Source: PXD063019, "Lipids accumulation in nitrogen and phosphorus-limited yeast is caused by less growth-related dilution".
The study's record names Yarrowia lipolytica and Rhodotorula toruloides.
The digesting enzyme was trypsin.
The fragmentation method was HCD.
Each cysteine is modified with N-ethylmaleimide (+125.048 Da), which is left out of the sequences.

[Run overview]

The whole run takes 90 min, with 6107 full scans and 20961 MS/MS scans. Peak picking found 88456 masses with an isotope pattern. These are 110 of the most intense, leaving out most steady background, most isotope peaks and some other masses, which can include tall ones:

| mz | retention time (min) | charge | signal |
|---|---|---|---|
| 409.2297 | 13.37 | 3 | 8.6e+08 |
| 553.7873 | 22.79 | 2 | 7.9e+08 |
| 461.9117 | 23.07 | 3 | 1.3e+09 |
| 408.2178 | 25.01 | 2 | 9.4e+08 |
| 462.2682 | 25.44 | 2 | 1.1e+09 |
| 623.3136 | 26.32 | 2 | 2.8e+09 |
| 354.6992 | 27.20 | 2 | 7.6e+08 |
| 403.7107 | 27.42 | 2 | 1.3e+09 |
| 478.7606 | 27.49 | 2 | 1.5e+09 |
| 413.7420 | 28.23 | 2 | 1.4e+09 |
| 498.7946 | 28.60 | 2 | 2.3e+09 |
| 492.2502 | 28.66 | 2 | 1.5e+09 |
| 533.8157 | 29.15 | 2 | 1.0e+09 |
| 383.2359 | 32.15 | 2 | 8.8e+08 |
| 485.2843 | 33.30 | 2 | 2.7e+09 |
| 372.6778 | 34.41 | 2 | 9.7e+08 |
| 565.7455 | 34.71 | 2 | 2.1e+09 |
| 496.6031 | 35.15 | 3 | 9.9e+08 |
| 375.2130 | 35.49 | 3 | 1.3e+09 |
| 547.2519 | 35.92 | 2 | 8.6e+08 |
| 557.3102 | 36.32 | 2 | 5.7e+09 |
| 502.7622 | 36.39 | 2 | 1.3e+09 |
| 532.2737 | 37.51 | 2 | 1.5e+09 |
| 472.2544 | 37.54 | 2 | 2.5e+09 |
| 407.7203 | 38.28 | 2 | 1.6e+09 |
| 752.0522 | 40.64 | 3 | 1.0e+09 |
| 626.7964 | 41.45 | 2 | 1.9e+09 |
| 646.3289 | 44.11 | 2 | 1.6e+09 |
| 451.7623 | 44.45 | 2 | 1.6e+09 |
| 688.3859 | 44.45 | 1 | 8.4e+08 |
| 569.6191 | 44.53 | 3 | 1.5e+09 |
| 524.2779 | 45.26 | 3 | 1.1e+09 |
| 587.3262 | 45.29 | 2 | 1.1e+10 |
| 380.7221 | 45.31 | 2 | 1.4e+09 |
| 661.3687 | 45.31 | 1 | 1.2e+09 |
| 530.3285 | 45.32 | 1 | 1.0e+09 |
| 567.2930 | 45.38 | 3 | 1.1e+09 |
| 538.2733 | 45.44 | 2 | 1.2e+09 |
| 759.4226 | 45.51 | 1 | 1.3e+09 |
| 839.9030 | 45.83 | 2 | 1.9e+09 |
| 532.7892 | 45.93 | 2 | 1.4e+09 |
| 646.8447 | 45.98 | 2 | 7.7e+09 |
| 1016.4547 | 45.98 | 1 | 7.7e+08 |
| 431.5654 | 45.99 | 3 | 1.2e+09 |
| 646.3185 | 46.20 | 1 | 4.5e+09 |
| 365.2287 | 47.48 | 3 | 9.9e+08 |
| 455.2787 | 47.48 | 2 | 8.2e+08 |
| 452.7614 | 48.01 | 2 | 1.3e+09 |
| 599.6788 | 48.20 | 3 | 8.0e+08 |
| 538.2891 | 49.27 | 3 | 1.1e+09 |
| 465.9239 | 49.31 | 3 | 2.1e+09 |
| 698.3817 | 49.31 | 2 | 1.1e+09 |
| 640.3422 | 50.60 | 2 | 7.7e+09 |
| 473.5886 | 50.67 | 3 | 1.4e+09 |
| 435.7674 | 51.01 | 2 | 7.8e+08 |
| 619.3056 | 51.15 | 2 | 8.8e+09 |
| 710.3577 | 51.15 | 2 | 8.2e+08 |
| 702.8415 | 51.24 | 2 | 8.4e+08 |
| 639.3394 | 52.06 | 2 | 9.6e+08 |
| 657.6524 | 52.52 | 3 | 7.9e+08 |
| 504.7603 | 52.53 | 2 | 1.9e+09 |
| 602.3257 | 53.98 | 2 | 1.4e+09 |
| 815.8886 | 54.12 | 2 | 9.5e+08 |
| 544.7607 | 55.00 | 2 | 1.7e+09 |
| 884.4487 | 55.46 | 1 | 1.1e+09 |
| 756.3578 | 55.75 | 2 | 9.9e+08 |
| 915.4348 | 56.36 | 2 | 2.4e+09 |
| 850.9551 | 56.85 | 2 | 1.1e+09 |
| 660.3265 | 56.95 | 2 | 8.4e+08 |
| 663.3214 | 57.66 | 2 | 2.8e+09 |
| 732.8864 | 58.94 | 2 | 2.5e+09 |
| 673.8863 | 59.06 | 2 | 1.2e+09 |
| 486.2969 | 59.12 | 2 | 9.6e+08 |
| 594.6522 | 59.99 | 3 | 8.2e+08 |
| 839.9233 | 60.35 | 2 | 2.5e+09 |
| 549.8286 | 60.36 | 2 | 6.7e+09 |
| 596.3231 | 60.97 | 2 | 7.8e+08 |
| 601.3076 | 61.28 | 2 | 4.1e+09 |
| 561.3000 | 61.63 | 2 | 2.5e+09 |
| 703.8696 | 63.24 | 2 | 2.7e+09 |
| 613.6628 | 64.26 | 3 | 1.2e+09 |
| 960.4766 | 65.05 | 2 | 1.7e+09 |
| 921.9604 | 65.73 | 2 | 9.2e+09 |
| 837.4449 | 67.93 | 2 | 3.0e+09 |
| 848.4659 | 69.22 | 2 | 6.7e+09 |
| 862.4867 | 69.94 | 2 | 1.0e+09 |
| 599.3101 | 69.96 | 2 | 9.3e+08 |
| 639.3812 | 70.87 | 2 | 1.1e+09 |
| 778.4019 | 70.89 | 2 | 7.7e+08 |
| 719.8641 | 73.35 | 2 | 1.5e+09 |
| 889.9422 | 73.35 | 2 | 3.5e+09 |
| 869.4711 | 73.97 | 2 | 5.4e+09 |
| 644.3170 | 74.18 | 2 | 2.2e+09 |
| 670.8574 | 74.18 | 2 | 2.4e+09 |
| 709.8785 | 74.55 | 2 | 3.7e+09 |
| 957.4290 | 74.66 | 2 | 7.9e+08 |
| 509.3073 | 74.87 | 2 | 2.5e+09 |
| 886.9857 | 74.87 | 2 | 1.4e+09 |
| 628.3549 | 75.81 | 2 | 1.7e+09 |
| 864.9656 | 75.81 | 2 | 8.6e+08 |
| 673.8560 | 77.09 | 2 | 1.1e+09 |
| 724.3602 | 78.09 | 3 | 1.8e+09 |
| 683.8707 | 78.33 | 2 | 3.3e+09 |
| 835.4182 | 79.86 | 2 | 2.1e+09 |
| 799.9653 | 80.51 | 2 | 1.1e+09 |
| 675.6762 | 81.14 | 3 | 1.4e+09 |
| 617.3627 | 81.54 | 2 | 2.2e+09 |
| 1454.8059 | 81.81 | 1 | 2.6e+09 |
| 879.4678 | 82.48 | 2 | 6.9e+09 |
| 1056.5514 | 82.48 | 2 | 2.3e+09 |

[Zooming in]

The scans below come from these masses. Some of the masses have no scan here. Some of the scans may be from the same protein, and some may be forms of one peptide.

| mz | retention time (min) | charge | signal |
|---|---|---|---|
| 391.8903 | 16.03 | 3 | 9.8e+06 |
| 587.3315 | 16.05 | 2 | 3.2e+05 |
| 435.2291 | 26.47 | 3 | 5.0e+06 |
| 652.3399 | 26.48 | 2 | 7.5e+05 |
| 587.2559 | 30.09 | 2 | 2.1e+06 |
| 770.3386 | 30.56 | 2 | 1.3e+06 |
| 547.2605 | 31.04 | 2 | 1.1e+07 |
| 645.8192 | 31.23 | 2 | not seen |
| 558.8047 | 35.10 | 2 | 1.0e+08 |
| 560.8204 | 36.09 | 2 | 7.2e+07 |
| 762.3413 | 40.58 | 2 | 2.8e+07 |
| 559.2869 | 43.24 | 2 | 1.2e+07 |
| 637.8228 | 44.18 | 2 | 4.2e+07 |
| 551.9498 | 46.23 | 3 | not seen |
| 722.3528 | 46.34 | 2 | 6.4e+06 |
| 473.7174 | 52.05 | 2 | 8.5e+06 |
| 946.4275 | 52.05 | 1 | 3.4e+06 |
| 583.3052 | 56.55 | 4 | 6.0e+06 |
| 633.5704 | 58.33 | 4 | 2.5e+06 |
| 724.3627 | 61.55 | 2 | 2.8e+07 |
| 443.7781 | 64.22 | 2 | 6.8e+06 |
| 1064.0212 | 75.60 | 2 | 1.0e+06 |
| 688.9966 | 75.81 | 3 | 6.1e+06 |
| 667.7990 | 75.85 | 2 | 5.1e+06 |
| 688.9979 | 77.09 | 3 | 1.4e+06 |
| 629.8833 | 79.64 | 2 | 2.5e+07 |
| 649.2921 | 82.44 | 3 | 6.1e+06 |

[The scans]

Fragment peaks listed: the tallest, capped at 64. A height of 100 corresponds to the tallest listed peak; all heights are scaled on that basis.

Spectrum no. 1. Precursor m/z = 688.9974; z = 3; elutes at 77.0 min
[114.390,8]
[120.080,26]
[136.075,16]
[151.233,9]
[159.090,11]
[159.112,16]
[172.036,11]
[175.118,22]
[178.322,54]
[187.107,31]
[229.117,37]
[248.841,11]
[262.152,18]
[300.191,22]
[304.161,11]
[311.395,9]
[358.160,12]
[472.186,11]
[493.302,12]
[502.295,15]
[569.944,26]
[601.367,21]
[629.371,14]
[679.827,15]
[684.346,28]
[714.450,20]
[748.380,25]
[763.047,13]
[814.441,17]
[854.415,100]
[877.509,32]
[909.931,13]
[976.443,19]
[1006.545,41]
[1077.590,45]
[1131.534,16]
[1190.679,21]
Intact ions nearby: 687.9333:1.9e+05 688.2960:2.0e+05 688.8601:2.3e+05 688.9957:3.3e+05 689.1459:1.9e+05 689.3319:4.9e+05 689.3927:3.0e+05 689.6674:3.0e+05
Interpretation: LDEPDGAMWHVGGLLPDSR, 90%
From: Other/SCY1 protein kinase (AAT19DRAFT_15193, A0A2T0A6T6)
Peaks accounted for: imm(W) at 159.090 | y_1 at 175.118 | b_2 at 229.117 | y_2 at 262.152 | b_3 at 358.160 | internal PDGAM at 472.186 | y_16+++ at 569.944 | y_12++ at 684.346 | y_14++ at 748.380 | y_8 at 814.441 | y_16++ at 854.415 | y_17-H2O++ at 909.931 | y_18++ at 976.443

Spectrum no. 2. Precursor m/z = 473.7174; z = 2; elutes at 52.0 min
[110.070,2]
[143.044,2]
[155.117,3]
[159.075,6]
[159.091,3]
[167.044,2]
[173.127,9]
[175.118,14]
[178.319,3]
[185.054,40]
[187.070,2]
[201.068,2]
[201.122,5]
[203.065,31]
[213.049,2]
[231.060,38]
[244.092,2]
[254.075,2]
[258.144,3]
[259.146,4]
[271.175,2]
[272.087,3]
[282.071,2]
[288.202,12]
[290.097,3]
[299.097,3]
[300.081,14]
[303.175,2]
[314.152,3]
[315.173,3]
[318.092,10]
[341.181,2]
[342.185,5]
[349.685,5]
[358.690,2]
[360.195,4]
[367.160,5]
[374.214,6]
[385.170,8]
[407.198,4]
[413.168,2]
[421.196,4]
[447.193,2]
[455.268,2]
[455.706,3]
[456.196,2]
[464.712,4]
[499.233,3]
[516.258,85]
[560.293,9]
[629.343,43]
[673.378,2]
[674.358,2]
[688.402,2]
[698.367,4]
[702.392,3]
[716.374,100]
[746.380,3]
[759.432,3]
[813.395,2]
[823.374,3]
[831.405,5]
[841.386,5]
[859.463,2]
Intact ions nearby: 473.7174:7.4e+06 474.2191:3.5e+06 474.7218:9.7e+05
Interpretation: DDSLCIR, 99%
From: 5'-3' exoribonuclease 1 (AAT19DRAFT_8917, A0A2T0AIM4)
Peaks accounted for: internal SL-CO at 173.127 | y_1 at 175.118 | internal SL at 201.122 | a_2 at 203.065 | b_2-H2O at 213.049 | b_2 at 231.060 | y_2-NH3 at 271.175 | y_2 at 288.202 | a_3 at 290.097 | b_3-H2O at 300.081 | y_4++ at 315.173 | b_3 at 318.092 | y_5-H2O++ at 349.685 | y_5++ at 358.690 | y_6-H2O++ at 407.198 | b_4-H2O at 413.168 | precursor-H2O++ at 464.712 | y_3-NH3 at 499.233 | y_3 at 516.258 | y_4 at 629.343 | y_5-H2O at 698.367 | y_5 at 716.374 | y_6-H2O at 813.395 | y_6 at 831.405
Another precursor seems to contribute: APTHPELLWAQR (3+, m/z 473.59): y_2 at 303.175 | y_3 at 374.214 | y_4 at 560.293 | y_5 at 673.378 | b_7 at 746.380 | b_8 at 859.463

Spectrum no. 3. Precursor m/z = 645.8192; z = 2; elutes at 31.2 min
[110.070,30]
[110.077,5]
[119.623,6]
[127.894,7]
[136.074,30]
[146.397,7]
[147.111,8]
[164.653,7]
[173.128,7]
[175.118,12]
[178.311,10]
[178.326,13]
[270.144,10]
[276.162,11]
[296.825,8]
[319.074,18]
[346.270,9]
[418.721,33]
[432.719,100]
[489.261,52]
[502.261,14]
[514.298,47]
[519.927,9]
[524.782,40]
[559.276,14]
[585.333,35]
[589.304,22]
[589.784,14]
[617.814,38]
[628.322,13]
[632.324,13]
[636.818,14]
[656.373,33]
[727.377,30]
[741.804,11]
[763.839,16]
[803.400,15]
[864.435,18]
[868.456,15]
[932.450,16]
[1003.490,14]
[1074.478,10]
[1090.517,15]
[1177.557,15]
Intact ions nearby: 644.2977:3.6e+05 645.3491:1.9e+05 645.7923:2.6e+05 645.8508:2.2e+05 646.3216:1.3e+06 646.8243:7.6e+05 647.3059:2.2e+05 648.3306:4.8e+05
Interpretation: LSSAEM[Oxidation]AAPIER, 99%
From: Other/SCY1 protein kinase (AAT19DRAFT_15193, A0A2T0A6T6)
Peaks accounted for: a_2 at 173.128 | y_1 at 175.118 | b_3-H2O at 270.144 | y_4 at 514.298 | y_5 at 585.333 | precursor-H2O++ at 636.818 | y_6 at 656.373 | y_7 at 803.400 | y_8-CH4SO at 868.456 | y_8 at 932.450 | y_9 at 1003.490 | y_10 at 1090.517 | y_11 at 1177.557

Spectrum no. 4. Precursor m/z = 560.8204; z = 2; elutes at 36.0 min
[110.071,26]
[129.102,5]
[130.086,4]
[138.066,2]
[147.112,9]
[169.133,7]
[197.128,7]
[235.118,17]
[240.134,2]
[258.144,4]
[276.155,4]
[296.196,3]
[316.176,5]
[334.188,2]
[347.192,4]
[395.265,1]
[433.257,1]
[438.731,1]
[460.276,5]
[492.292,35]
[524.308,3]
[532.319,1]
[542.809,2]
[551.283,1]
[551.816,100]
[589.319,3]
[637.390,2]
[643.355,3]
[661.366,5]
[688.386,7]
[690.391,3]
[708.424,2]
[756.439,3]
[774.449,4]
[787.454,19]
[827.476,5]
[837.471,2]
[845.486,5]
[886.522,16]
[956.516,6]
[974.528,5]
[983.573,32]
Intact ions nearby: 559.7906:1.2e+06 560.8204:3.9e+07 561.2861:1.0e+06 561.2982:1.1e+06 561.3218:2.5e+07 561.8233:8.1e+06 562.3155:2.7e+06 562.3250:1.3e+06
Interpretation: HPVVVEIAEK, 99%
From: NADP-dependent oxidoreductase domain-containing protein (AAT19DRAFT_14213, A0A2T0AB09)
Peaks accounted for: imm(H) at 110.071 | y_1-H2O at 129.102 | y_1-NH3 at 130.086 | y_1 at 147.112 | internal PV-CO at 169.133 | internal PV at 197.128 | b_2 at 235.118 | y_2-H2O at 258.144 | y_2 at 276.155 | internal PVV at 296.196 | b_3-H2O at 316.176 | b_3 at 334.188 | y_3 at 347.192 | internal PVVV at 395.265 | b_4 at 433.257 | y_4 at 460.276 | y_9++ at 492.292 | internal PVVVE at 524.308 | b_5 at 532.319 | precursor-H2O++ at 551.816 | y_5 at 589.319 | internal PVVVEI at 637.390 | b_6-H2O at 643.355 | b_6 at 661.366 | y_6 at 688.386 | b_7-H2O at 756.439 | b_7 at 774.449 | y_7 at 787.454 | b_8-H2O at 827.476 | b_8 at 845.486 | y_8 at 886.522 | b_9-H2O at 956.516 | b_9 at 974.528 | y_9 at 983.573

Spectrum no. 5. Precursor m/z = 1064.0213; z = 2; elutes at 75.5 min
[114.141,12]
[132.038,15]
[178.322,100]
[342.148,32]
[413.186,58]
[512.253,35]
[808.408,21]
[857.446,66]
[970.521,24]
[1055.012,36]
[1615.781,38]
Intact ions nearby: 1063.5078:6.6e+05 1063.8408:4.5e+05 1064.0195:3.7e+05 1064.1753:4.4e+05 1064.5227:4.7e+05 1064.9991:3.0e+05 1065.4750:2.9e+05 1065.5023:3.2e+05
Interpretation: CLAVSSDDQLIASASHGSLK, 90%
From: BY PROTMAP: gi|342319659|gb|EGU11606.1| WD-repeat-containing protein [Rhodotorula glutinis ATCC 204091] (FGENESH: predicted gene_6.259, A0A0K3CJV1)
Peaks accounted for: b_2 at 342.148 | b_3 at 413.186 | b_4 at 512.253 | y_16++ at 808.408 | y_9 at 857.446 | y_10 at 970.521 | precursor-H2O++ at 1055.012 | y_16 at 1615.781

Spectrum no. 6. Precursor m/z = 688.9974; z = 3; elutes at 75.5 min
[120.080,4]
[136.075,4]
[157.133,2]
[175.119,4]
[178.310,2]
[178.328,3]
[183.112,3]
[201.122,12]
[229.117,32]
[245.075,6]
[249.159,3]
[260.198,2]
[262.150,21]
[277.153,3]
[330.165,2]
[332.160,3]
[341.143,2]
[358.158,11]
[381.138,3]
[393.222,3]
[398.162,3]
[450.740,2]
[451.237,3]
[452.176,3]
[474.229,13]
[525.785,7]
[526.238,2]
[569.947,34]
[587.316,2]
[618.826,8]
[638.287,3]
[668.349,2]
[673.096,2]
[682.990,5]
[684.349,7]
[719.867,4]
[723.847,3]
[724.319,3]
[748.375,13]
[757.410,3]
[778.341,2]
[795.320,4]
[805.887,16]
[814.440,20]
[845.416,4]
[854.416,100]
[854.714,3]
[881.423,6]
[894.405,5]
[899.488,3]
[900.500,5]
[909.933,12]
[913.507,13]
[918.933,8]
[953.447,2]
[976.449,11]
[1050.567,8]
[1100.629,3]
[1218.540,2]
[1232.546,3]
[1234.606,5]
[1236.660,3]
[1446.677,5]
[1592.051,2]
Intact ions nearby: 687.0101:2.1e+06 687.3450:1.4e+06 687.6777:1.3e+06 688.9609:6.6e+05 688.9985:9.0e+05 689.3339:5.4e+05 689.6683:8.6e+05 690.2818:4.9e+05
The same precursor as scan 1. Recurring here: that scan's y_1, y_2, y_8, y_12++, y_14++, y_16++, y_16+++ and y_18++.
Interpretation: LDEPDGAMWHVGGLLPDSR, 99%
From: Other/SCY1 protein kinase (AAT19DRAFT_15193, A0A2T0A6T6)
Peaks accounted for: y_1 at 175.119 | a_2 at 201.122 | b_2 at 229.117 | internal DE at 245.075 | y_2 at 262.150 | a_3 at 330.165 | internal PDGA at 341.143 | b_3 at 358.158 | y_4 at 474.229 | y_10++ at 525.785 | y_16+++ at 569.947 | y_5 at 587.316 | y_11++ at 618.826 | precursor-H2O+++ at 682.990 | y_12++ at 684.349 | y_13++ at 719.867 | y_14++ at 748.375 | y_7 at 757.410 | y_15++ at 805.887 | y_8 at 814.440 | y_16-H2O++ at 845.416 | y_16++ at 854.416 | y_17-H2O++ at 909.933 | y_9 at 913.507 | y_17++ at 918.933 | y_18++ at 976.449 | y_10 at 1050.567 | y_11 at 1236.660

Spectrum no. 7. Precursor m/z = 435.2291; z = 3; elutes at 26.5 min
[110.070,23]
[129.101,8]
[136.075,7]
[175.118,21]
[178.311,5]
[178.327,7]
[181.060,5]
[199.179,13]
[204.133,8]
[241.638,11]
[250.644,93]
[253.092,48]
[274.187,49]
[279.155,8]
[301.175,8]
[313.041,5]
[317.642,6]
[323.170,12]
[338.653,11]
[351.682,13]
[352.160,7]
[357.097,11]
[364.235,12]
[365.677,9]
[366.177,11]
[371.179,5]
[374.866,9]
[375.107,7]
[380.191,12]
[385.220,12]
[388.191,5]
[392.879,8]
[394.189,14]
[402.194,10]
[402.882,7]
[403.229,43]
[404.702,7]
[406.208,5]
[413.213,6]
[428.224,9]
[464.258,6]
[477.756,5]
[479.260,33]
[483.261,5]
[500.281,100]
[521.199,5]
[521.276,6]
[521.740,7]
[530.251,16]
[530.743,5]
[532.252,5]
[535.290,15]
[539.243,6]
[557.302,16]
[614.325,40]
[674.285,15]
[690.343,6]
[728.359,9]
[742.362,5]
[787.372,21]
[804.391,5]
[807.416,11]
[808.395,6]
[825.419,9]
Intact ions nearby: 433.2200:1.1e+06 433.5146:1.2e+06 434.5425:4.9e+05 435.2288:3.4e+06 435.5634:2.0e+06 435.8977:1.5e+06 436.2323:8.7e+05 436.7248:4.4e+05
Interpretation: LIHDPNGGPEVR, 99%
From: NADP-dependent oxidoreductase domain-containing protein (AAT19DRAFT_14213, A0A2T0AB09)
Peaks accounted for: imm(H) at 110.070 | y_1 at 175.118 | a_2 at 199.179 | y_4-H2O++ at 241.638 | y_4++ at 250.644 | internal HD at 253.092 | y_2 at 274.187 | y_5++ at 279.155 | b_3 at 364.235 | b_7-NH3++ at 365.677 | internal IHD at 366.177 | y_3-H2O at 385.220 | b_8-NH3++ at 394.189 | y_3 at 403.229 | y_8-NH3++ at 404.702 | y_8++ at 413.213 | b_4 at 479.260 | y_4 at 500.281 | y_10-H2O++ at 530.251 | y_10-NH3++ at 530.743 | y_5 at 557.302 | y_6 at 614.325 | y_7 at 728.359 | b_8-NH3 at 787.372 | b_8 at 804.391 | y_8-H2O at 807.416 | y_8-NH3 at 808.395 | y_8 at 825.419

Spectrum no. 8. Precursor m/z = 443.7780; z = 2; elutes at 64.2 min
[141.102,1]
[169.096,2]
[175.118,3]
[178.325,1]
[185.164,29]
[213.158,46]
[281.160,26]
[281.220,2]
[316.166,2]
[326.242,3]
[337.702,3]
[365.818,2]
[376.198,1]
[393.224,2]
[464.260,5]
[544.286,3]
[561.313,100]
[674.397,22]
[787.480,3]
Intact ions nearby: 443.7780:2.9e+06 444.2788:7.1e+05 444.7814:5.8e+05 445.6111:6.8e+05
Interpretation: VLIPAFAR, 99%
From: Other/SCY1 protein kinase (AAT19DRAFT_15193, A0A2T0A6T6)
Peaks accounted for: internal PA-CO at 141.102 | internal PA at 169.096 | y_1 at 175.118 | a_2 at 185.164 | b_2 at 213.158 | y_5++ at 281.160 | internal PAF at 316.166 | b_3 at 326.242 | y_6++ at 337.702 | y_3-NH3 at 376.198 | y_3 at 393.224 | y_4 at 464.260 | y_5-NH3 at 544.286 | y_5 at 561.313 | y_6 at 674.397 | y_7 at 787.480

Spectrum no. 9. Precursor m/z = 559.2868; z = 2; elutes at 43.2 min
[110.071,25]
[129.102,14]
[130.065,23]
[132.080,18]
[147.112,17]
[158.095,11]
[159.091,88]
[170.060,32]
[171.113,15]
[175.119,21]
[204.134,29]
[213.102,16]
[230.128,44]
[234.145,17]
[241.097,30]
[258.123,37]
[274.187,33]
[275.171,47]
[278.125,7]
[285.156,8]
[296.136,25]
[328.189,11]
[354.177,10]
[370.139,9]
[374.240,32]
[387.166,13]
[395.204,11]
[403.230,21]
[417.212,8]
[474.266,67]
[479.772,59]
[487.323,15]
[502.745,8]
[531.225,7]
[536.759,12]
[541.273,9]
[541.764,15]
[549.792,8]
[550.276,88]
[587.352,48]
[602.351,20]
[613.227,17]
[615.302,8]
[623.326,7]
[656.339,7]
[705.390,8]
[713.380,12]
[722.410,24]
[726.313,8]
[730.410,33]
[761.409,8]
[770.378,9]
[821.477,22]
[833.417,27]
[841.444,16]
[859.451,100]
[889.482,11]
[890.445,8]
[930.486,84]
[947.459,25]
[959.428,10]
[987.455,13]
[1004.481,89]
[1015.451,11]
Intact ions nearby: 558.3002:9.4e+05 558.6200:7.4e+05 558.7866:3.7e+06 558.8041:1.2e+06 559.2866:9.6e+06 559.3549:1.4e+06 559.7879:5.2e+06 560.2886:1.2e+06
Interpretation: WAEQDIVAGK at M+1, 99%
From: Proteophosphoglycan 5 (AAT19DRAFT_15013, A0A2T0A9F6)
Peaks accounted for: y_1-H2O at 129.102 | y_1 at 147.112 | imm(W) at 159.091 | internal VA at 171.113 | y_2 at 204.134 | a_2 at 230.128 | b_2 at 258.123 | y_3 at 275.171 | internal DIV at 328.189 | y_4 at 374.240 | b_3 at 387.166 | y_5 at 487.323 | precursor-NH3++ at 550.276 | y_6 at 602.351 | b_5-NH3 at 613.227 | y_7-NH3 at 713.380 | b_6-NH3 at 726.313 | y_7 at 730.410 | y_8-H2O at 841.444 | y_8 at 859.451 | y_9 at 930.486

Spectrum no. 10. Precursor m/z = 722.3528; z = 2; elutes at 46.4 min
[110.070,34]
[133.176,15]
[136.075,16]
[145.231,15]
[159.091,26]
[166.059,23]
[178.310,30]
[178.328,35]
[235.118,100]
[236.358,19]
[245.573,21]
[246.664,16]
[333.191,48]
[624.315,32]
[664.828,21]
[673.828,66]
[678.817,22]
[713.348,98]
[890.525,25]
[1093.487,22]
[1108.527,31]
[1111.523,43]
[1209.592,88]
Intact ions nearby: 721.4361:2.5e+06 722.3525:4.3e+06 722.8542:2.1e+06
Interpretation: PHTQNEIYQWK, 99%
From: 5'-3' exoribonuclease 1 (AAT19DRAFT_8917, A0A2T0AIM4)
Peaks accounted for: imm(H) at 110.070 | imm(Y) at 136.075 | imm(W) at 159.091 | b_2 at 235.118 | y_2 at 333.191 | y_4 at 624.315 | y_10-H2O++ at 664.828 | y_10++ at 673.828 | precursor-H2O++ at 713.348 | y_8 at 1108.527 | b_9 at 1111.523 | y_9 at 1209.592

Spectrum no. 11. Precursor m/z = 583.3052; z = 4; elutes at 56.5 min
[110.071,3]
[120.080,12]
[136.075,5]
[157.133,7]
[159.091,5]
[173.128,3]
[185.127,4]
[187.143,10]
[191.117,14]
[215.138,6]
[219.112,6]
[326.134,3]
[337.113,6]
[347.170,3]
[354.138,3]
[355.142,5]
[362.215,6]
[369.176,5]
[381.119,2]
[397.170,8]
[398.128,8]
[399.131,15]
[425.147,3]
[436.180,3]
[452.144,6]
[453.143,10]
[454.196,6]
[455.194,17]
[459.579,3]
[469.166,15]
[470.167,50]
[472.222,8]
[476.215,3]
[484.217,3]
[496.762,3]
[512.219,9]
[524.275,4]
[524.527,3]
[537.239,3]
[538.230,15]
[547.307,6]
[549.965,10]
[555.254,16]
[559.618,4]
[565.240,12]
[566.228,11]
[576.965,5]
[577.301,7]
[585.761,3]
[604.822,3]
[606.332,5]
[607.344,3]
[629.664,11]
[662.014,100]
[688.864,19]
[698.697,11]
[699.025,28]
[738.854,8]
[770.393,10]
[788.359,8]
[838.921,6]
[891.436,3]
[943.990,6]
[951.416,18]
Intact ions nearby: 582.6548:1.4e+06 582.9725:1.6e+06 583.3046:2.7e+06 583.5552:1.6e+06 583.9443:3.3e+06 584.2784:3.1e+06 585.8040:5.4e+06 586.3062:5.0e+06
Interpretation: AFQPPIHYPADQIEPPRTPR, 90%
From: BY PROTMAP: gi|472584522|gb|EMS22108.1| thiamin pyrophosphokinase-related protein [Rhodosporidium toruloides NP11] gi|647399371|emb|CDR43997.1| RHTO0S08e09120g1_1 [Rhodosporidium toruloides] (FGENESH: predicted gene_5.620, A0A0K3CBT5)
Peaks accounted for: imm(H) at 110.071 | imm(F) at 120.080 | imm(Y) at 136.075 | a_2 at 191.117 | b_2 at 219.112 | b_3 at 347.170 | y_6++ at 362.215 | y_12+++ at 459.579 | y_17++++ at 496.762 | y_9++ at 547.307 | y_14+++ at 559.618 | y_10++ at 604.822 | y_16+++ at 629.664 | y_17+++ at 662.014 | y_12++ at 688.864 | y_13++ at 770.393 | y_14++ at 838.921 | y_16++ at 943.990

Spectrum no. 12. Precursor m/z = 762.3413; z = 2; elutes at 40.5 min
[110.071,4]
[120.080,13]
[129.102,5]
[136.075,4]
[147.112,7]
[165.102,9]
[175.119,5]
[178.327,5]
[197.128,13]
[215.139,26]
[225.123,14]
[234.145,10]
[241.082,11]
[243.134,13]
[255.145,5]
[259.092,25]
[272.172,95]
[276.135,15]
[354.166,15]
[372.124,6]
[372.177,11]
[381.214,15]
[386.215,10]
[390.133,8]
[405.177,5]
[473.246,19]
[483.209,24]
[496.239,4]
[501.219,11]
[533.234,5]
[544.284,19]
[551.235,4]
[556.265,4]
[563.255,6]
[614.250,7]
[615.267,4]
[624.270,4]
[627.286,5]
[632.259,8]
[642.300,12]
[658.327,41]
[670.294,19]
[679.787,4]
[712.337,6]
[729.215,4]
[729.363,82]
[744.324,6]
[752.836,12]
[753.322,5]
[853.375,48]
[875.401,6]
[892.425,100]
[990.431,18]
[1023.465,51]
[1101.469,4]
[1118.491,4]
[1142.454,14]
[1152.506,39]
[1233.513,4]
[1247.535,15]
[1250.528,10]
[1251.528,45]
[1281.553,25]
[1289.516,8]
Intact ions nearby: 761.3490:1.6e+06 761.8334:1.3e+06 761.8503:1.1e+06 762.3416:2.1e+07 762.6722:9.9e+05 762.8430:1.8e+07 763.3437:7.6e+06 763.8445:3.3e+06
Interpretation: ELEEMYANASNPR, 99%
From: BY PROTMAP: gi|342319659|gb|EGU11606.1| WD-repeat-containing protein [Rhodotorula glutinis ATCC 204091] (FGENESH: predicted gene_6.259, A0A0K3CJV1)
Peaks accounted for: imm(Y) at 136.075 | y_1 at 175.119 | a_2 at 215.139 | b_2-H2O at 225.123 | internal EE-H2O at 241.082 | b_2 at 243.134 | y_2-NH3 at 255.145 | internal EE at 259.092 | y_2 at 272.172 | b_3-H2O at 354.166 | internal EEM-H2O at 372.124 | b_3 at 372.177 | y_3 at 386.215 | internal EEM at 390.133 | y_4 at 473.246 | b_4-H2O at 483.209 | b_4 at 501.219 | y_5 at 544.284 | b_5-H2O at 614.250 | b_5 at 632.259 | y_6 at 658.327 | y_7-NH3 at 712.337 | y_7 at 729.363 | y_8-NH3 at 875.401 | y_8 at 892.425 | y_9 at 1023.465 | y_10 at 1152.506 | y_11 at 1281.553

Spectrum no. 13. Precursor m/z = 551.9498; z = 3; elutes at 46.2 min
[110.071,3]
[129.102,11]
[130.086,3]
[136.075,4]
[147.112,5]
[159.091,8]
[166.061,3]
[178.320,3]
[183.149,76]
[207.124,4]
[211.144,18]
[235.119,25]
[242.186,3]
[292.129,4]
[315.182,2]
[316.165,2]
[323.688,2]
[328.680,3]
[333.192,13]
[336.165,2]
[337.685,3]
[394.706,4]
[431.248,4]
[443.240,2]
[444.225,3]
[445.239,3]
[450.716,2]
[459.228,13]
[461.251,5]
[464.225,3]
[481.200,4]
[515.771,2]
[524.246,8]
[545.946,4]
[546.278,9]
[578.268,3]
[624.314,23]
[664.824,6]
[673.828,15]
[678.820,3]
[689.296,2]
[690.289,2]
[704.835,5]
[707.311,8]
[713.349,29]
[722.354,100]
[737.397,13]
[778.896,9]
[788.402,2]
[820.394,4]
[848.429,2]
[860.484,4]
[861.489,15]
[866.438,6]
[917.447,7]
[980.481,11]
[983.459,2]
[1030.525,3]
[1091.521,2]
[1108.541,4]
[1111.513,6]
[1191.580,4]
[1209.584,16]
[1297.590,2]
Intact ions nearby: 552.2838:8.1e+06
Against scan 10, the neutral mass is about 210.14 Da heavier. Recurring here: that scan's y_2, y_4, y_8, y_9 and y_10++.
Interpretation: PIPHTQNEIYQWK, 99%
From: 5'-3' exoribonuclease 1 (AAT19DRAFT_8917, A0A2T0AIM4)
Peaks accounted for: imm(H) at 110.071 | y_1-H2O at 129.102 | y_1-NH3 at 130.086 | imm(Y) at 136.075 | y_1 at 147.112 | imm(W) at 159.091 | a_2 at 183.149 | internal PH-CO at 207.124 | b_2 at 211.144 | internal PH at 235.119 | internal YQ at 292.129 | y_2-H2O at 315.182 | y_2-NH3 at 316.165 | b_6-H2O++ at 328.680 | y_2 at 333.192 | internal PHT at 336.165 | b_6++ at 337.685 | b_7++ at 394.706 | y_3-H2O at 443.240 | y_3-NH3 at 444.225 | b_8-NH3++ at 450.716 | b_8++ at 459.228 | y_3 at 461.251 | internal PHTQ at 464.225 | b_9++ at 515.771 | precursor-H2O+++ at 545.946 | precursor-NH3+++ at 546.278 | internal PHTQN at 578.268 | y_4 at 624.314 | y_10-H2O++ at 664.824 | y_10++ at 673.828 | internal PHTQNE at 707.311 | y_11-H2O++ at 713.349 | y_11++ at 722.354 | y_5 at 737.397 | y_12++ at 778.896 | b_7 at 788.402 | y_6-H2O at 848.429 | y_6 at 866.438 | b_8 at 917.447 | y_7 at 980.481 | b_9 at 1030.525 | y_8-NH3 at 1091.521 | y_8 at 1108.541 | y_9-H2O at 1191.580 | y_9 at 1209.584

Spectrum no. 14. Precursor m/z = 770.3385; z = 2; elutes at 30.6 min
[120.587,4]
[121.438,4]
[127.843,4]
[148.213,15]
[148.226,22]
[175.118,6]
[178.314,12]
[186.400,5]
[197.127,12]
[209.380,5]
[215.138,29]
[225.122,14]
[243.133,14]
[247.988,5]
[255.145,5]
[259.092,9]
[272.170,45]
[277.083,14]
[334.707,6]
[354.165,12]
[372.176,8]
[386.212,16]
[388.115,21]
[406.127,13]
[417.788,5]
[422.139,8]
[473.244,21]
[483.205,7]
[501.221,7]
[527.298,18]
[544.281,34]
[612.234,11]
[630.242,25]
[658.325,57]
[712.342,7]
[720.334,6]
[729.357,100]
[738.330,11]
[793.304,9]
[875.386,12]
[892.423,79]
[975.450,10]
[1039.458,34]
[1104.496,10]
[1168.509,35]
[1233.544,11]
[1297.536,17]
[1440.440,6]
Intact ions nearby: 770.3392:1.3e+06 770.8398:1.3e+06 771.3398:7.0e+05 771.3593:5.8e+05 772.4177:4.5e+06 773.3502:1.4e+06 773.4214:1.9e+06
Against scan 12, this peptide measures about 15.99 Da heavier. The peaks in common include scan 12's y_1, y_2, y_3, y_4, y_5, y_6, y_7 and y_8. Shifted by that mass: that scan's y_9 to 1039.458, y_10 to 1168.509, y_11 to 1297.536.
Interpretation: ELEEM[Oxidation]YANASNPR, 99%
From: BY PROTMAP: gi|342319659|gb|EGU11606.1| WD-repeat-containing protein [Rhodotorula glutinis ATCC 204091] (FGENESH: predicted gene_6.259, A0A0K3CJV1)
Peaks accounted for: y_1 at 175.118 | a_2 at 215.138 | b_2-H2O at 225.122 | b_2 at 243.133 | y_2-NH3 at 255.145 | internal EE at 259.092 | y_2 at 272.170 | internal EM[Oxidation] at 277.083 | b_3-H2O at 354.165 | b_3 at 372.176 | y_3 at 386.212 | internal EEM[Oxidation]-H2O at 388.115 | internal EEM[Oxidation] at 406.127 | y_4 at 473.244 | b_4-H2O at 483.205 | b_4 at 501.221 | y_5 at 544.281 | b_5-H2O at 630.242 | y_6 at 658.325 | y_7 at 729.357 | b_6-H2O at 793.304 | y_8 at 892.423 | y_9 at 1039.458 | y_10-CH4SO at 1104.496 | y_10 at 1168.509 | y_11-CH4SO at 1233.544 | y_11 at 1297.536

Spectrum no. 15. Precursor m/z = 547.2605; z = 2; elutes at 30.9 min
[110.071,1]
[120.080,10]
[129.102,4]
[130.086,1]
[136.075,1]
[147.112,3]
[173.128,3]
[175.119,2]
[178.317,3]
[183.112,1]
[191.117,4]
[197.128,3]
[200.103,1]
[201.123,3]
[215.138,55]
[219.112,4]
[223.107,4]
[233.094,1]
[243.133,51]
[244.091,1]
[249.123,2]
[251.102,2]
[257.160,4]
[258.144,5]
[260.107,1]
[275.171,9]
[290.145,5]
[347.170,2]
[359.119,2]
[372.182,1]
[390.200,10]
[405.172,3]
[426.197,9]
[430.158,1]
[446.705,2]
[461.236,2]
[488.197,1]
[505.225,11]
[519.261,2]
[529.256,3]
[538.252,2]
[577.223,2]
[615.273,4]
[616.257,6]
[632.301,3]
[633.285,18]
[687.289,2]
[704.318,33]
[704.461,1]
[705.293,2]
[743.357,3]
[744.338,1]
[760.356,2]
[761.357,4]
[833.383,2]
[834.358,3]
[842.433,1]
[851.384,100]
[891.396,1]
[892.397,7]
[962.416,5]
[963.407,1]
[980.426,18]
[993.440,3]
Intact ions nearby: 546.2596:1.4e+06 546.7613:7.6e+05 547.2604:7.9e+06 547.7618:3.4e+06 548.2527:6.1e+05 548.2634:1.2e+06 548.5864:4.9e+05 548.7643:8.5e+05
Interpretation: LEFAQDDQK, 99%
From: 5'-3' exoribonuclease 1 (AAT19DRAFT_8917, A0A2T0AIM4)
Peaks accounted for: imm(F) at 120.080 | y_1-H2O at 129.102 | y_1-NH3 at 130.086 | y_1 at 147.112 | internal FA-CO at 191.117 | internal AQ at 200.103 | a_2 at 215.138 | internal FA at 219.112 | b_2 at 243.133 | internal QD at 244.091 | y_2-H2O at 257.160 | y_2-NH3 at 258.144 | y_2 at 275.171 | internal FAQ at 347.170 | internal QDD at 359.119 | y_3-H2O at 372.182 | b_3 at 390.200 | y_7++ at 426.197 | internal AQDD at 430.158 | b_4 at 461.236 | y_4-NH3 at 488.197 | y_4 at 505.225 | precursor-H2O++ at 538.252 | y_5-H2O at 615.273 | y_5-NH3 at 616.257 | y_5 at 633.285 | b_6-NH3 at 687.289 | b_6 at 704.318 | y_7-H2O at 833.383 | y_7-NH3 at 834.358 | y_7 at 851.384 | y_8-H2O at 962.416 | y_8-NH3 at 963.407 | y_8 at 980.426

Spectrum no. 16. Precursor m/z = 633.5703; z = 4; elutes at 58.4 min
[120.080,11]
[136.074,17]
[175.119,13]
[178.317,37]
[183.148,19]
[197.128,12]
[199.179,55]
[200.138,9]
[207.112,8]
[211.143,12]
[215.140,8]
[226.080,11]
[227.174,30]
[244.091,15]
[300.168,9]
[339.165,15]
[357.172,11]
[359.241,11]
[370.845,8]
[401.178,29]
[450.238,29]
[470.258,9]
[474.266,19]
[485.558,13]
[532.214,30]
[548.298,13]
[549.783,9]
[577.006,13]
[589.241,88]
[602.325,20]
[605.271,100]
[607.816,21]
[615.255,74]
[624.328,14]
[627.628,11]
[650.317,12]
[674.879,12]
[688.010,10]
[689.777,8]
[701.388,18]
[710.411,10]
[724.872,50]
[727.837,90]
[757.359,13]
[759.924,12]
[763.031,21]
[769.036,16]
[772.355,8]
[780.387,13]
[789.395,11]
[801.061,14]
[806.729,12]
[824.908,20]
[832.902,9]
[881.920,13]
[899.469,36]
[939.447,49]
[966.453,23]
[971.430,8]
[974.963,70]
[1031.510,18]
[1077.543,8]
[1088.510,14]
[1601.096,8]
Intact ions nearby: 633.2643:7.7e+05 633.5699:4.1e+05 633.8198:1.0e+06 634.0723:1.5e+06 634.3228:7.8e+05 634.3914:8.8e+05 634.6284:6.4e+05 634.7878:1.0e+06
Interpretation: ILENLAN[Deamidated]NAEPHHFTQVQDAIR, 75%; else ILENLANN[Deamidated]AEPHHFTQVQDAIR, 25%
The site of the modification is ambiguous.
From: Uncharacterized protein (FGENESH: predicted gene_10.91, A0A0K3CKD2)
Fragments explained for the leading candidate: imm(F) at 120.080 | y_1 at 175.119 | a_2 at 199.179 | b_2 at 227.174 | y_3 at 359.241 | b_4 at 470.258 | y_4 at 474.266 | y_5 at 602.325 | y_10++ at 607.816 | y_17+++ at 650.317 | y_18+++ at 688.010 | y_6 at 701.388 | y_12++ at 724.872 | y_20+++ at 769.036 | y_13-H2O++ at 780.387 | y_13++ at 789.395 | y_21+++ at 806.729 | y_14++ at 824.908 | y_15++ at 881.920 | y_16++ at 939.447 | y_17-NH3++ at 966.453 | y_17++ at 974.963 | y_18++ at 1031.510 | y_19++ at 1088.510

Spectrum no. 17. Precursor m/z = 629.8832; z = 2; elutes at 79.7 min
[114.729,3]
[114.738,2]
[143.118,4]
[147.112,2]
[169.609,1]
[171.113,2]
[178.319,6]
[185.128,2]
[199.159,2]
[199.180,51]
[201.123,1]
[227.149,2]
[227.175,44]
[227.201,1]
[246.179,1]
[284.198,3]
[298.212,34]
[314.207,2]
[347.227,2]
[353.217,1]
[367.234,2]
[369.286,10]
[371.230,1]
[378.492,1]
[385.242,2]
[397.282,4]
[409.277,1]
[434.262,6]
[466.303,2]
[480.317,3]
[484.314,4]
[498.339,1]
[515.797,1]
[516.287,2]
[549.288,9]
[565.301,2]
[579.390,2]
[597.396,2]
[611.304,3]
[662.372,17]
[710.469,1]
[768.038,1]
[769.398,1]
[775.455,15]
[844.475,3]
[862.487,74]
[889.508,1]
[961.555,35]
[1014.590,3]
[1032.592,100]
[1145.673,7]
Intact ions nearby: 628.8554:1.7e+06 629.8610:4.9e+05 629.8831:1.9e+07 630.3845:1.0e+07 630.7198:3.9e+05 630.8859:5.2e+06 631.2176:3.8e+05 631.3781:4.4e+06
Interpretation: LLAVSLLDSTVK, 99%
From: BY PROTMAP: gi|342319659|gb|EGU11606.1| WD-repeat-containing protein [Rhodotorula glutinis ATCC 204091] (FGENESH: predicted gene_6.259, A0A0K3CJV1)
Peaks accounted for: internal AV-CO at 143.118 | y_1 at 147.112 | internal AV at 171.113 | internal LA at 185.128 | a_2 at 199.180 | internal SL at 201.123 | b_2 at 227.175 | y_2 at 246.179 | internal LAV at 284.198 | b_3 at 298.212 | internal SLL at 314.207 | y_3 at 347.227 | a_4 at 369.286 | internal LAVS at 371.230 | b_4 at 397.282 | y_4 at 434.262 | b_5-H2O at 466.303 | b_5 at 484.314 | y_5 at 549.288 | b_6-H2O at 579.390 | b_6 at 597.396 | y_6 at 662.372 | y_7 at 775.455 | y_8-H2O at 844.475 | y_8 at 862.487 | y_9 at 961.555 | y_10-H2O at 1014.590 | y_10 at 1032.592 | y_11 at 1145.673

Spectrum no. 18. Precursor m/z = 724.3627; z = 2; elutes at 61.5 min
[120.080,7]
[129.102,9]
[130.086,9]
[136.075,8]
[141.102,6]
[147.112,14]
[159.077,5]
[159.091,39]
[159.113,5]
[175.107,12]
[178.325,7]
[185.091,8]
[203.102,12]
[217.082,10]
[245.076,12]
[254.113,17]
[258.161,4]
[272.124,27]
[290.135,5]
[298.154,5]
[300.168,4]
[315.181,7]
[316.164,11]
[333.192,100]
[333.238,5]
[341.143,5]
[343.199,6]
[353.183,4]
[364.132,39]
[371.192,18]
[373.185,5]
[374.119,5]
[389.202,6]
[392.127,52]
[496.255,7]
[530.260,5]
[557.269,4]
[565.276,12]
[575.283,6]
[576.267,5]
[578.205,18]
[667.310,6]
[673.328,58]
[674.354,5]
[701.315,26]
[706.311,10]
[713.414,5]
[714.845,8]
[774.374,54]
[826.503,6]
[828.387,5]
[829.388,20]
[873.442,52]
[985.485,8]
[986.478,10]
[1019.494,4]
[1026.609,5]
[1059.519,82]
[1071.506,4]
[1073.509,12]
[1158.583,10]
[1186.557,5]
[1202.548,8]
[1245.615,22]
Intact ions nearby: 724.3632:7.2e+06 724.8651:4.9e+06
Interpretation: TTSVWVTPGGEWK, 99%
From: Other/SCY1 protein kinase (AAT19DRAFT_15193, A0A2T0A6T6)
Peaks accounted for: y_1-H2O at 129.102 | y_1-NH3 at 130.086 | y_1 at 147.112 | imm(W) at 159.091 | a_2 at 175.107 | b_2-H2O at 185.091 | b_2 at 203.102 | b_3-H2O at 272.124 | b_3 at 290.135 | y_2-H2O at 315.181 | y_2-NH3 at 316.164 | y_2 at 333.192 | internal PGGE at 341.143 | b_4-H2O at 371.192 | internal SVW at 373.185 | b_4 at 389.202 | y_9++ at 530.260 | b_5-H2O at 557.269 | b_5 at 575.283 | y_5 at 576.267 | y_6 at 673.328 | b_6 at 674.354 | y_7 at 774.374 | y_8 at 873.442 | b_10 at 986.478 | y_9 at 1059.519 | y_10 at 1158.583 | y_11 at 1245.615

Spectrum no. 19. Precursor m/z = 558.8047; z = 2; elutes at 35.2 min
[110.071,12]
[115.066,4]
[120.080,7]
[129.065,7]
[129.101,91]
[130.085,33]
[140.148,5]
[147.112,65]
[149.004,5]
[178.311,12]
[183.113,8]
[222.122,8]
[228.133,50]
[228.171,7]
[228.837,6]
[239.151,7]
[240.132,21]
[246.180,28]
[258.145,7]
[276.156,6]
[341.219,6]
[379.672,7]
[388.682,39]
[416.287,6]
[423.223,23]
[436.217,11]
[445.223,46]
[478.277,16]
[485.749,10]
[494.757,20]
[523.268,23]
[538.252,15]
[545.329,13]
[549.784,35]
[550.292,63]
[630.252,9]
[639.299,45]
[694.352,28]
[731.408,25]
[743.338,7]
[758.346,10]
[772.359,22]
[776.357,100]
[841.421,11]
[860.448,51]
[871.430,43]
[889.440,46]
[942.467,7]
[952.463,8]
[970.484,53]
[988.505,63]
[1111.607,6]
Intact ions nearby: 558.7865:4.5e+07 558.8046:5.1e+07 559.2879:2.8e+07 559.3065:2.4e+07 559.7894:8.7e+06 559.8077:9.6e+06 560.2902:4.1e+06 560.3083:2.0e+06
Interpretation: KQEWEAVVK, 99%
From: 5'-3' exoribonuclease 1 (AAT19DRAFT_8917, A0A2T0AIM4)
Peaks accounted for: y_1-H2O at 129.101 | y_1-NH3 at 130.085 | y_1 at 147.112 | y_2-H2O at 228.171 | b_2-H2O at 239.151 | b_2-NH3 at 240.132 | y_2 at 246.180 | y_4 at 416.287 | b_7++ at 436.217 | b_8++ at 485.749 | y_8++ at 494.757 | y_5 at 545.329 | precursor-NH3++ at 550.292 | y_6 at 731.408 | b_6 at 772.359 | y_7 at 860.448 | b_7 at 871.430 | b_8 at 970.484 | y_8 at 988.505

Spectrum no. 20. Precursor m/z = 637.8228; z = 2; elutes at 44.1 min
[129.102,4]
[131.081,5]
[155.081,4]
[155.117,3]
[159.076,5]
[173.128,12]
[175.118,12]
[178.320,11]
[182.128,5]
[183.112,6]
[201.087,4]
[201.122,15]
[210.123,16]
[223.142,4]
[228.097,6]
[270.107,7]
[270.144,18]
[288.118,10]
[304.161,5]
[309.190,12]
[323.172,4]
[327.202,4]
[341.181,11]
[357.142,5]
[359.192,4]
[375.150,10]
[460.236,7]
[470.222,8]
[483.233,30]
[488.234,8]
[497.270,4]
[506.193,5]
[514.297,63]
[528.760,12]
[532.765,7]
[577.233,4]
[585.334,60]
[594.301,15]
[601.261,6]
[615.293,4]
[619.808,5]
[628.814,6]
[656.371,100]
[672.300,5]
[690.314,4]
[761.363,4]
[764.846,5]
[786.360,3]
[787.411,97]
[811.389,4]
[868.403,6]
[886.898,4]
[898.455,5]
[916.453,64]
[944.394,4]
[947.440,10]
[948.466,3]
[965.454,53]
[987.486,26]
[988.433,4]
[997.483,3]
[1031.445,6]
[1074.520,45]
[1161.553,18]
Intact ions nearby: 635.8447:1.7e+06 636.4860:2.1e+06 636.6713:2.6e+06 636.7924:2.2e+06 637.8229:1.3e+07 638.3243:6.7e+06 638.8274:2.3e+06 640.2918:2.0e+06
Relative to scan 3, the neutral mass is about 15.99 Da lighter. Shared peaks include that scan's y_1, y_4, y_5 and y_6. Shifted by that mass: that scan's y_7 to 787.411, y_8 to 916.453, y_9 to 987.486, y_10 to 1074.520, y_11 to 1161.553.
Interpretation: LSSAEMAAPIER, 99%
From: Other/SCY1 protein kinase (AAT19DRAFT_15193, A0A2T0A6T6)
Peaks accounted for: internal SA-CO at 131.081 | internal SA at 159.076 | a_2 at 173.128 | y_1 at 175.118 | b_2-H2O at 183.112 | internal AE at 201.087 | b_2 at 201.122 | internal SAE-H2O at 270.107 | b_3-H2O at 270.144 | internal SAE at 288.118 | y_2 at 304.161 | b_4-H2O at 341.181 | b_4 at 359.192 | internal SSAE at 375.150 | a_5 at 460.236 | b_5-H2O at 470.222 | b_5 at 488.234 | y_4-NH3 at 497.270 | y_4 at 514.297 | y_10-H2O++ at 528.760 | y_5 at 585.334 | b_6-H2O at 601.261 | precursor-H2O++ at 628.814 | y_6 at 656.371 | b_7-H2O at 672.300 | b_7 at 690.314 | y_7 at 787.411 | y_8 at 916.453 | y_9 at 987.486 | y_10 at 1074.520 | y_11 at 1161.553

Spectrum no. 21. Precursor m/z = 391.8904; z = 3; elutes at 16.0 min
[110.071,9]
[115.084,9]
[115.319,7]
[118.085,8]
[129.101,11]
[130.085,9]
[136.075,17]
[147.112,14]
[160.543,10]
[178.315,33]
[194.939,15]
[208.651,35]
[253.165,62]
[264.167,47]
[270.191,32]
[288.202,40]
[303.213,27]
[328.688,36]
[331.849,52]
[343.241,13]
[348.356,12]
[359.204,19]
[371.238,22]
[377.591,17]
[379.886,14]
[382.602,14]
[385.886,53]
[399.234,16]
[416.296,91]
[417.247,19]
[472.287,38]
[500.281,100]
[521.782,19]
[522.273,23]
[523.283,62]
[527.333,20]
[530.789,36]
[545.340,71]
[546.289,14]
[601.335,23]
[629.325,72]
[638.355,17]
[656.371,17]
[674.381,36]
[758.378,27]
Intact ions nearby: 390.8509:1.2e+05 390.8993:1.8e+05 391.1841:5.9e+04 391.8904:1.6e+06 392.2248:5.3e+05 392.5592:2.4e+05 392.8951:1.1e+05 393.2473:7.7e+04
Interpretation: LRTEEELRK, 99%
From: BY PROTMAP: gi|342319659|gb|EGU11606.1| WD-repeat-containing protein [Rhodotorula glutinis ATCC 204091] (FGENESH: predicted gene_6.259, A0A0K3CJV1)
Peaks accounted for: y_1-H2O at 129.101 | y_1-NH3 at 130.085 | y_1 at 147.112 | y_3++ at 208.651 | b_2-NH3 at 253.165 | y_4-H2O++ at 264.167 | b_2 at 270.191 | y_2 at 303.213 | y_5-H2O++ at 328.688 | a_3 at 343.241 | b_3 at 371.238 | precursor-H2O+++ at 385.886 | internal ELR at 399.234 | y_3 at 416.296 | a_4 at 472.287 | b_4 at 500.281 | y_8-H2O++ at 521.782 | y_8-NH3++ at 522.273 | y_4-H2O at 527.333 | y_8++ at 530.789 | y_4 at 545.340 | b_5 at 629.325 | y_5-H2O at 656.371 | y_5 at 674.381

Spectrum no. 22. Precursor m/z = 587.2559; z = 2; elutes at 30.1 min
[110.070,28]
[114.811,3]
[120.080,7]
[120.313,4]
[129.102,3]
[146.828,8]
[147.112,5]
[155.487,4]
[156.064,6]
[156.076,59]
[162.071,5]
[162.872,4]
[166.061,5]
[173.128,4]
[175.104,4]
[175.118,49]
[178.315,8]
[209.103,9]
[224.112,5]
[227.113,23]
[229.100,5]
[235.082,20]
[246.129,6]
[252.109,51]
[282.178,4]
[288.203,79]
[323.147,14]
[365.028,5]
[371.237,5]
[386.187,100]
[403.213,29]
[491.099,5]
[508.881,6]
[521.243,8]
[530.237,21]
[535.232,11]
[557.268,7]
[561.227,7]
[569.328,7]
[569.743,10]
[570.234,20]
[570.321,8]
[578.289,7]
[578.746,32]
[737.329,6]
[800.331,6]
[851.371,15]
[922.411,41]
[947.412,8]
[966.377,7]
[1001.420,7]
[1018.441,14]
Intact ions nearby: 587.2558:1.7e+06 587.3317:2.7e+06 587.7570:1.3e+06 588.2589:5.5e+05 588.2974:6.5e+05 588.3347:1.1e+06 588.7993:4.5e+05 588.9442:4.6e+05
Interpretation: NHANSEFFAH, 99%
From: Uncharacterized protein (FGENESH: predicted gene_10.91, A0A0K3CKD2)
Peaks accounted for: imm(H) at 110.070 | imm(F) at 120.080 | y_1 at 156.076 | y_2-H2O at 209.103 | a_2 at 224.112 | y_2 at 227.113 | b_2-NH3 at 235.082 | b_2 at 252.109 | b_3 at 323.147 | y_4 at 521.243 | y_9++ at 530.237 | precursor-NH3++ at 578.746 | y_6 at 737.329 | b_7 at 800.331 | y_7 at 851.371 | y_8 at 922.411 | b_8 at 947.412 | b_9-NH3 at 1001.420 | b_9 at 1018.441

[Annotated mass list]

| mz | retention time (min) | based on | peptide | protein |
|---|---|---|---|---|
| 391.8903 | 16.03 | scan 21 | LRTEEELRK | BY PROTMAP: gi|342319659|gb|EGU11606.1| WD-repeat-containing protein [Rhodotorula glutinis ATCC 204091] (A0A0K3CJV1) |
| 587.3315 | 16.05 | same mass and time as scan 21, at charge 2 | LRTEEELRK | BY PROTMAP: gi|342319659|gb|EGU11606.1| WD-repeat-containing protein [Rhodotorula glutinis ATCC 204091] (A0A0K3CJV1) |
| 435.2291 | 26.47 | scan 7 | LIHDPNGGPEVR | NADP-dependent oxidoreductase domain-containing protein (A0A2T0AB09) |
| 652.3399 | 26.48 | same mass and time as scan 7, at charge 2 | LIHDPNGGPEVR | NADP-dependent oxidoreductase domain-containing protein (A0A2T0AB09) |
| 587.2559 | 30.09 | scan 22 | NHANSEFFAH | Uncharacterized protein (A0A0K3CKD2) |
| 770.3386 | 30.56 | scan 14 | ELEEM[Oxidation]YANASNPR | BY PROTMAP: gi|342319659|gb|EGU11606.1| WD-repeat-containing protein [Rhodotorula glutinis ATCC 204091] (A0A0K3CJV1) |
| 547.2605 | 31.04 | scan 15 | LEFAQDDQK | 5'-3' exoribonuclease 1 (A0A2T0AIM4) |
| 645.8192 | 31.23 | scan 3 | LSSAEM[Oxidation]AAPIER | Other/SCY1 protein kinase (A0A2T0A6T6) |
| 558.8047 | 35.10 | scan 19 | KQEWEAVVK | 5'-3' exoribonuclease 1 (A0A2T0AIM4) |
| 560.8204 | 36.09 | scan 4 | HPVVVEIAEK | NADP-dependent oxidoreductase domain-containing protein (A0A2T0AB09) |
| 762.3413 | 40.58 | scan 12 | ELEEMYANASNPR | BY PROTMAP: gi|342319659|gb|EGU11606.1| WD-repeat-containing protein [Rhodotorula glutinis ATCC 204091] (A0A0K3CJV1) |
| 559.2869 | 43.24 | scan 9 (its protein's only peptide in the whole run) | WAEQDIVAGK at M+1 | Proteophosphoglycan 5 (A0A2T0A9F6) (rests on one peptide) |
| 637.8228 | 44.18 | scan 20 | LSSAEMAAPIER | Other/SCY1 protein kinase (A0A2T0A6T6) |
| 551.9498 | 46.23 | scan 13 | PIPHTQNEIYQWK | 5'-3' exoribonuclease 1 (A0A2T0AIM4) |
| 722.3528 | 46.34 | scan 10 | PHTQNEIYQWK | 5'-3' exoribonuclease 1 (A0A2T0AIM4) |
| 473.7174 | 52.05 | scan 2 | DDSLCIR | 5'-3' exoribonuclease 1 (A0A2T0AIM4) |
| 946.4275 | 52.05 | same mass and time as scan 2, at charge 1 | DDSLCIR | 5'-3' exoribonuclease 1 (A0A2T0AIM4) |
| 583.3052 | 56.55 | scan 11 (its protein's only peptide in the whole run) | AFQPPIHYPADQIEPPRTPR | BY PROTMAP: gi|472584522|gb|EMS22108.1| thiamin pyrophosphokinase-related protein [Rhodosporidium toruloides NP11] gi|647399371|emb|CDR43997.1| RHTO0S08e09120g1_1 [Rhodosporidium toruloides] (A0A0K3CBT5) (rests on one peptide) |
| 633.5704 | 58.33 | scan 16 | ILENLAN[Deamidated]NAEPHHFTQVQDAIR (site uncertain) | Uncharacterized protein (A0A0K3CKD2) |
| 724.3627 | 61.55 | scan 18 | TTSVWVTPGGEWK | Other/SCY1 protein kinase (A0A2T0A6T6) |
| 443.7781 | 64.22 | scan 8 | VLIPAFAR | Other/SCY1 protein kinase (A0A2T0A6T6) |
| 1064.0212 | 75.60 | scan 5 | CLAVSSDDQLIASASHGSLK | BY PROTMAP: gi|342319659|gb|EGU11606.1| WD-repeat-containing protein [Rhodotorula glutinis ATCC 204091] (A0A0K3CJV1) |
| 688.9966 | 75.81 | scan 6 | LDEPDGAMWHVGGLLPDSR | Other/SCY1 protein kinase (A0A2T0A6T6) |
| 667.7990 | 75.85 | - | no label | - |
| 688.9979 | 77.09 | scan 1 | LDEPDGAMWHVGGLLPDSR | Other/SCY1 protein kinase (A0A2T0A6T6) |
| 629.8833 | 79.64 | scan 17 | LLAVSLLDSTVK | BY PROTMAP: gi|342319659|gb|EGU11606.1| WD-repeat-containing protein [Rhodotorula glutinis ATCC 204091] (A0A0K3CJV1) |
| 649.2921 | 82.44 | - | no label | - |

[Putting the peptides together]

- Scans 1, 3, 6, 8, 18 and 20: 4 peptides of Other/SCY1 protein kinase (AAT19DRAFT_15193, A0A2T0A6T6). These scans cover residues 166-178, 188-206, 520-527 and 645-656 of its 986 residues.
- Scans 2, 10, 13, 15 and 19: 5 peptides of 5'-3' exoribonuclease 1 (AAT19DRAFT_8917, A0A2T0AIM4). These scans cover residues 559-567, 674-682, 864-876 and 981-987 of its 1489 residues.
- Scans 4 and 7: 2 peptides of NADP-dependent oxidoreductase domain-containing protein (AAT19DRAFT_14213, A0A2T0AB09). These scans cover residues 142-153 and 235-244 of its 310 residues.
- Scans 5, 12, 14, 17 and 21: 4 peptides of BY PROTMAP: gi|342319659|gb|EGU11606.1| WD-repeat-containing protein [Rhodotorula glutinis ATCC 204091] (FGENESH: predicted gene_6.259, A0A0K3CJV1). These scans cover residues 327-335, 462-481, 610-621 and 765-777 of its 2125 residues.
- Scans 16 and 22: 2 peptides of Uncharacterized protein (FGENESH: predicted gene_10.91, A0A0K3CKD2). These scans cover residues 119-140 and 312-321 of its 339 residues.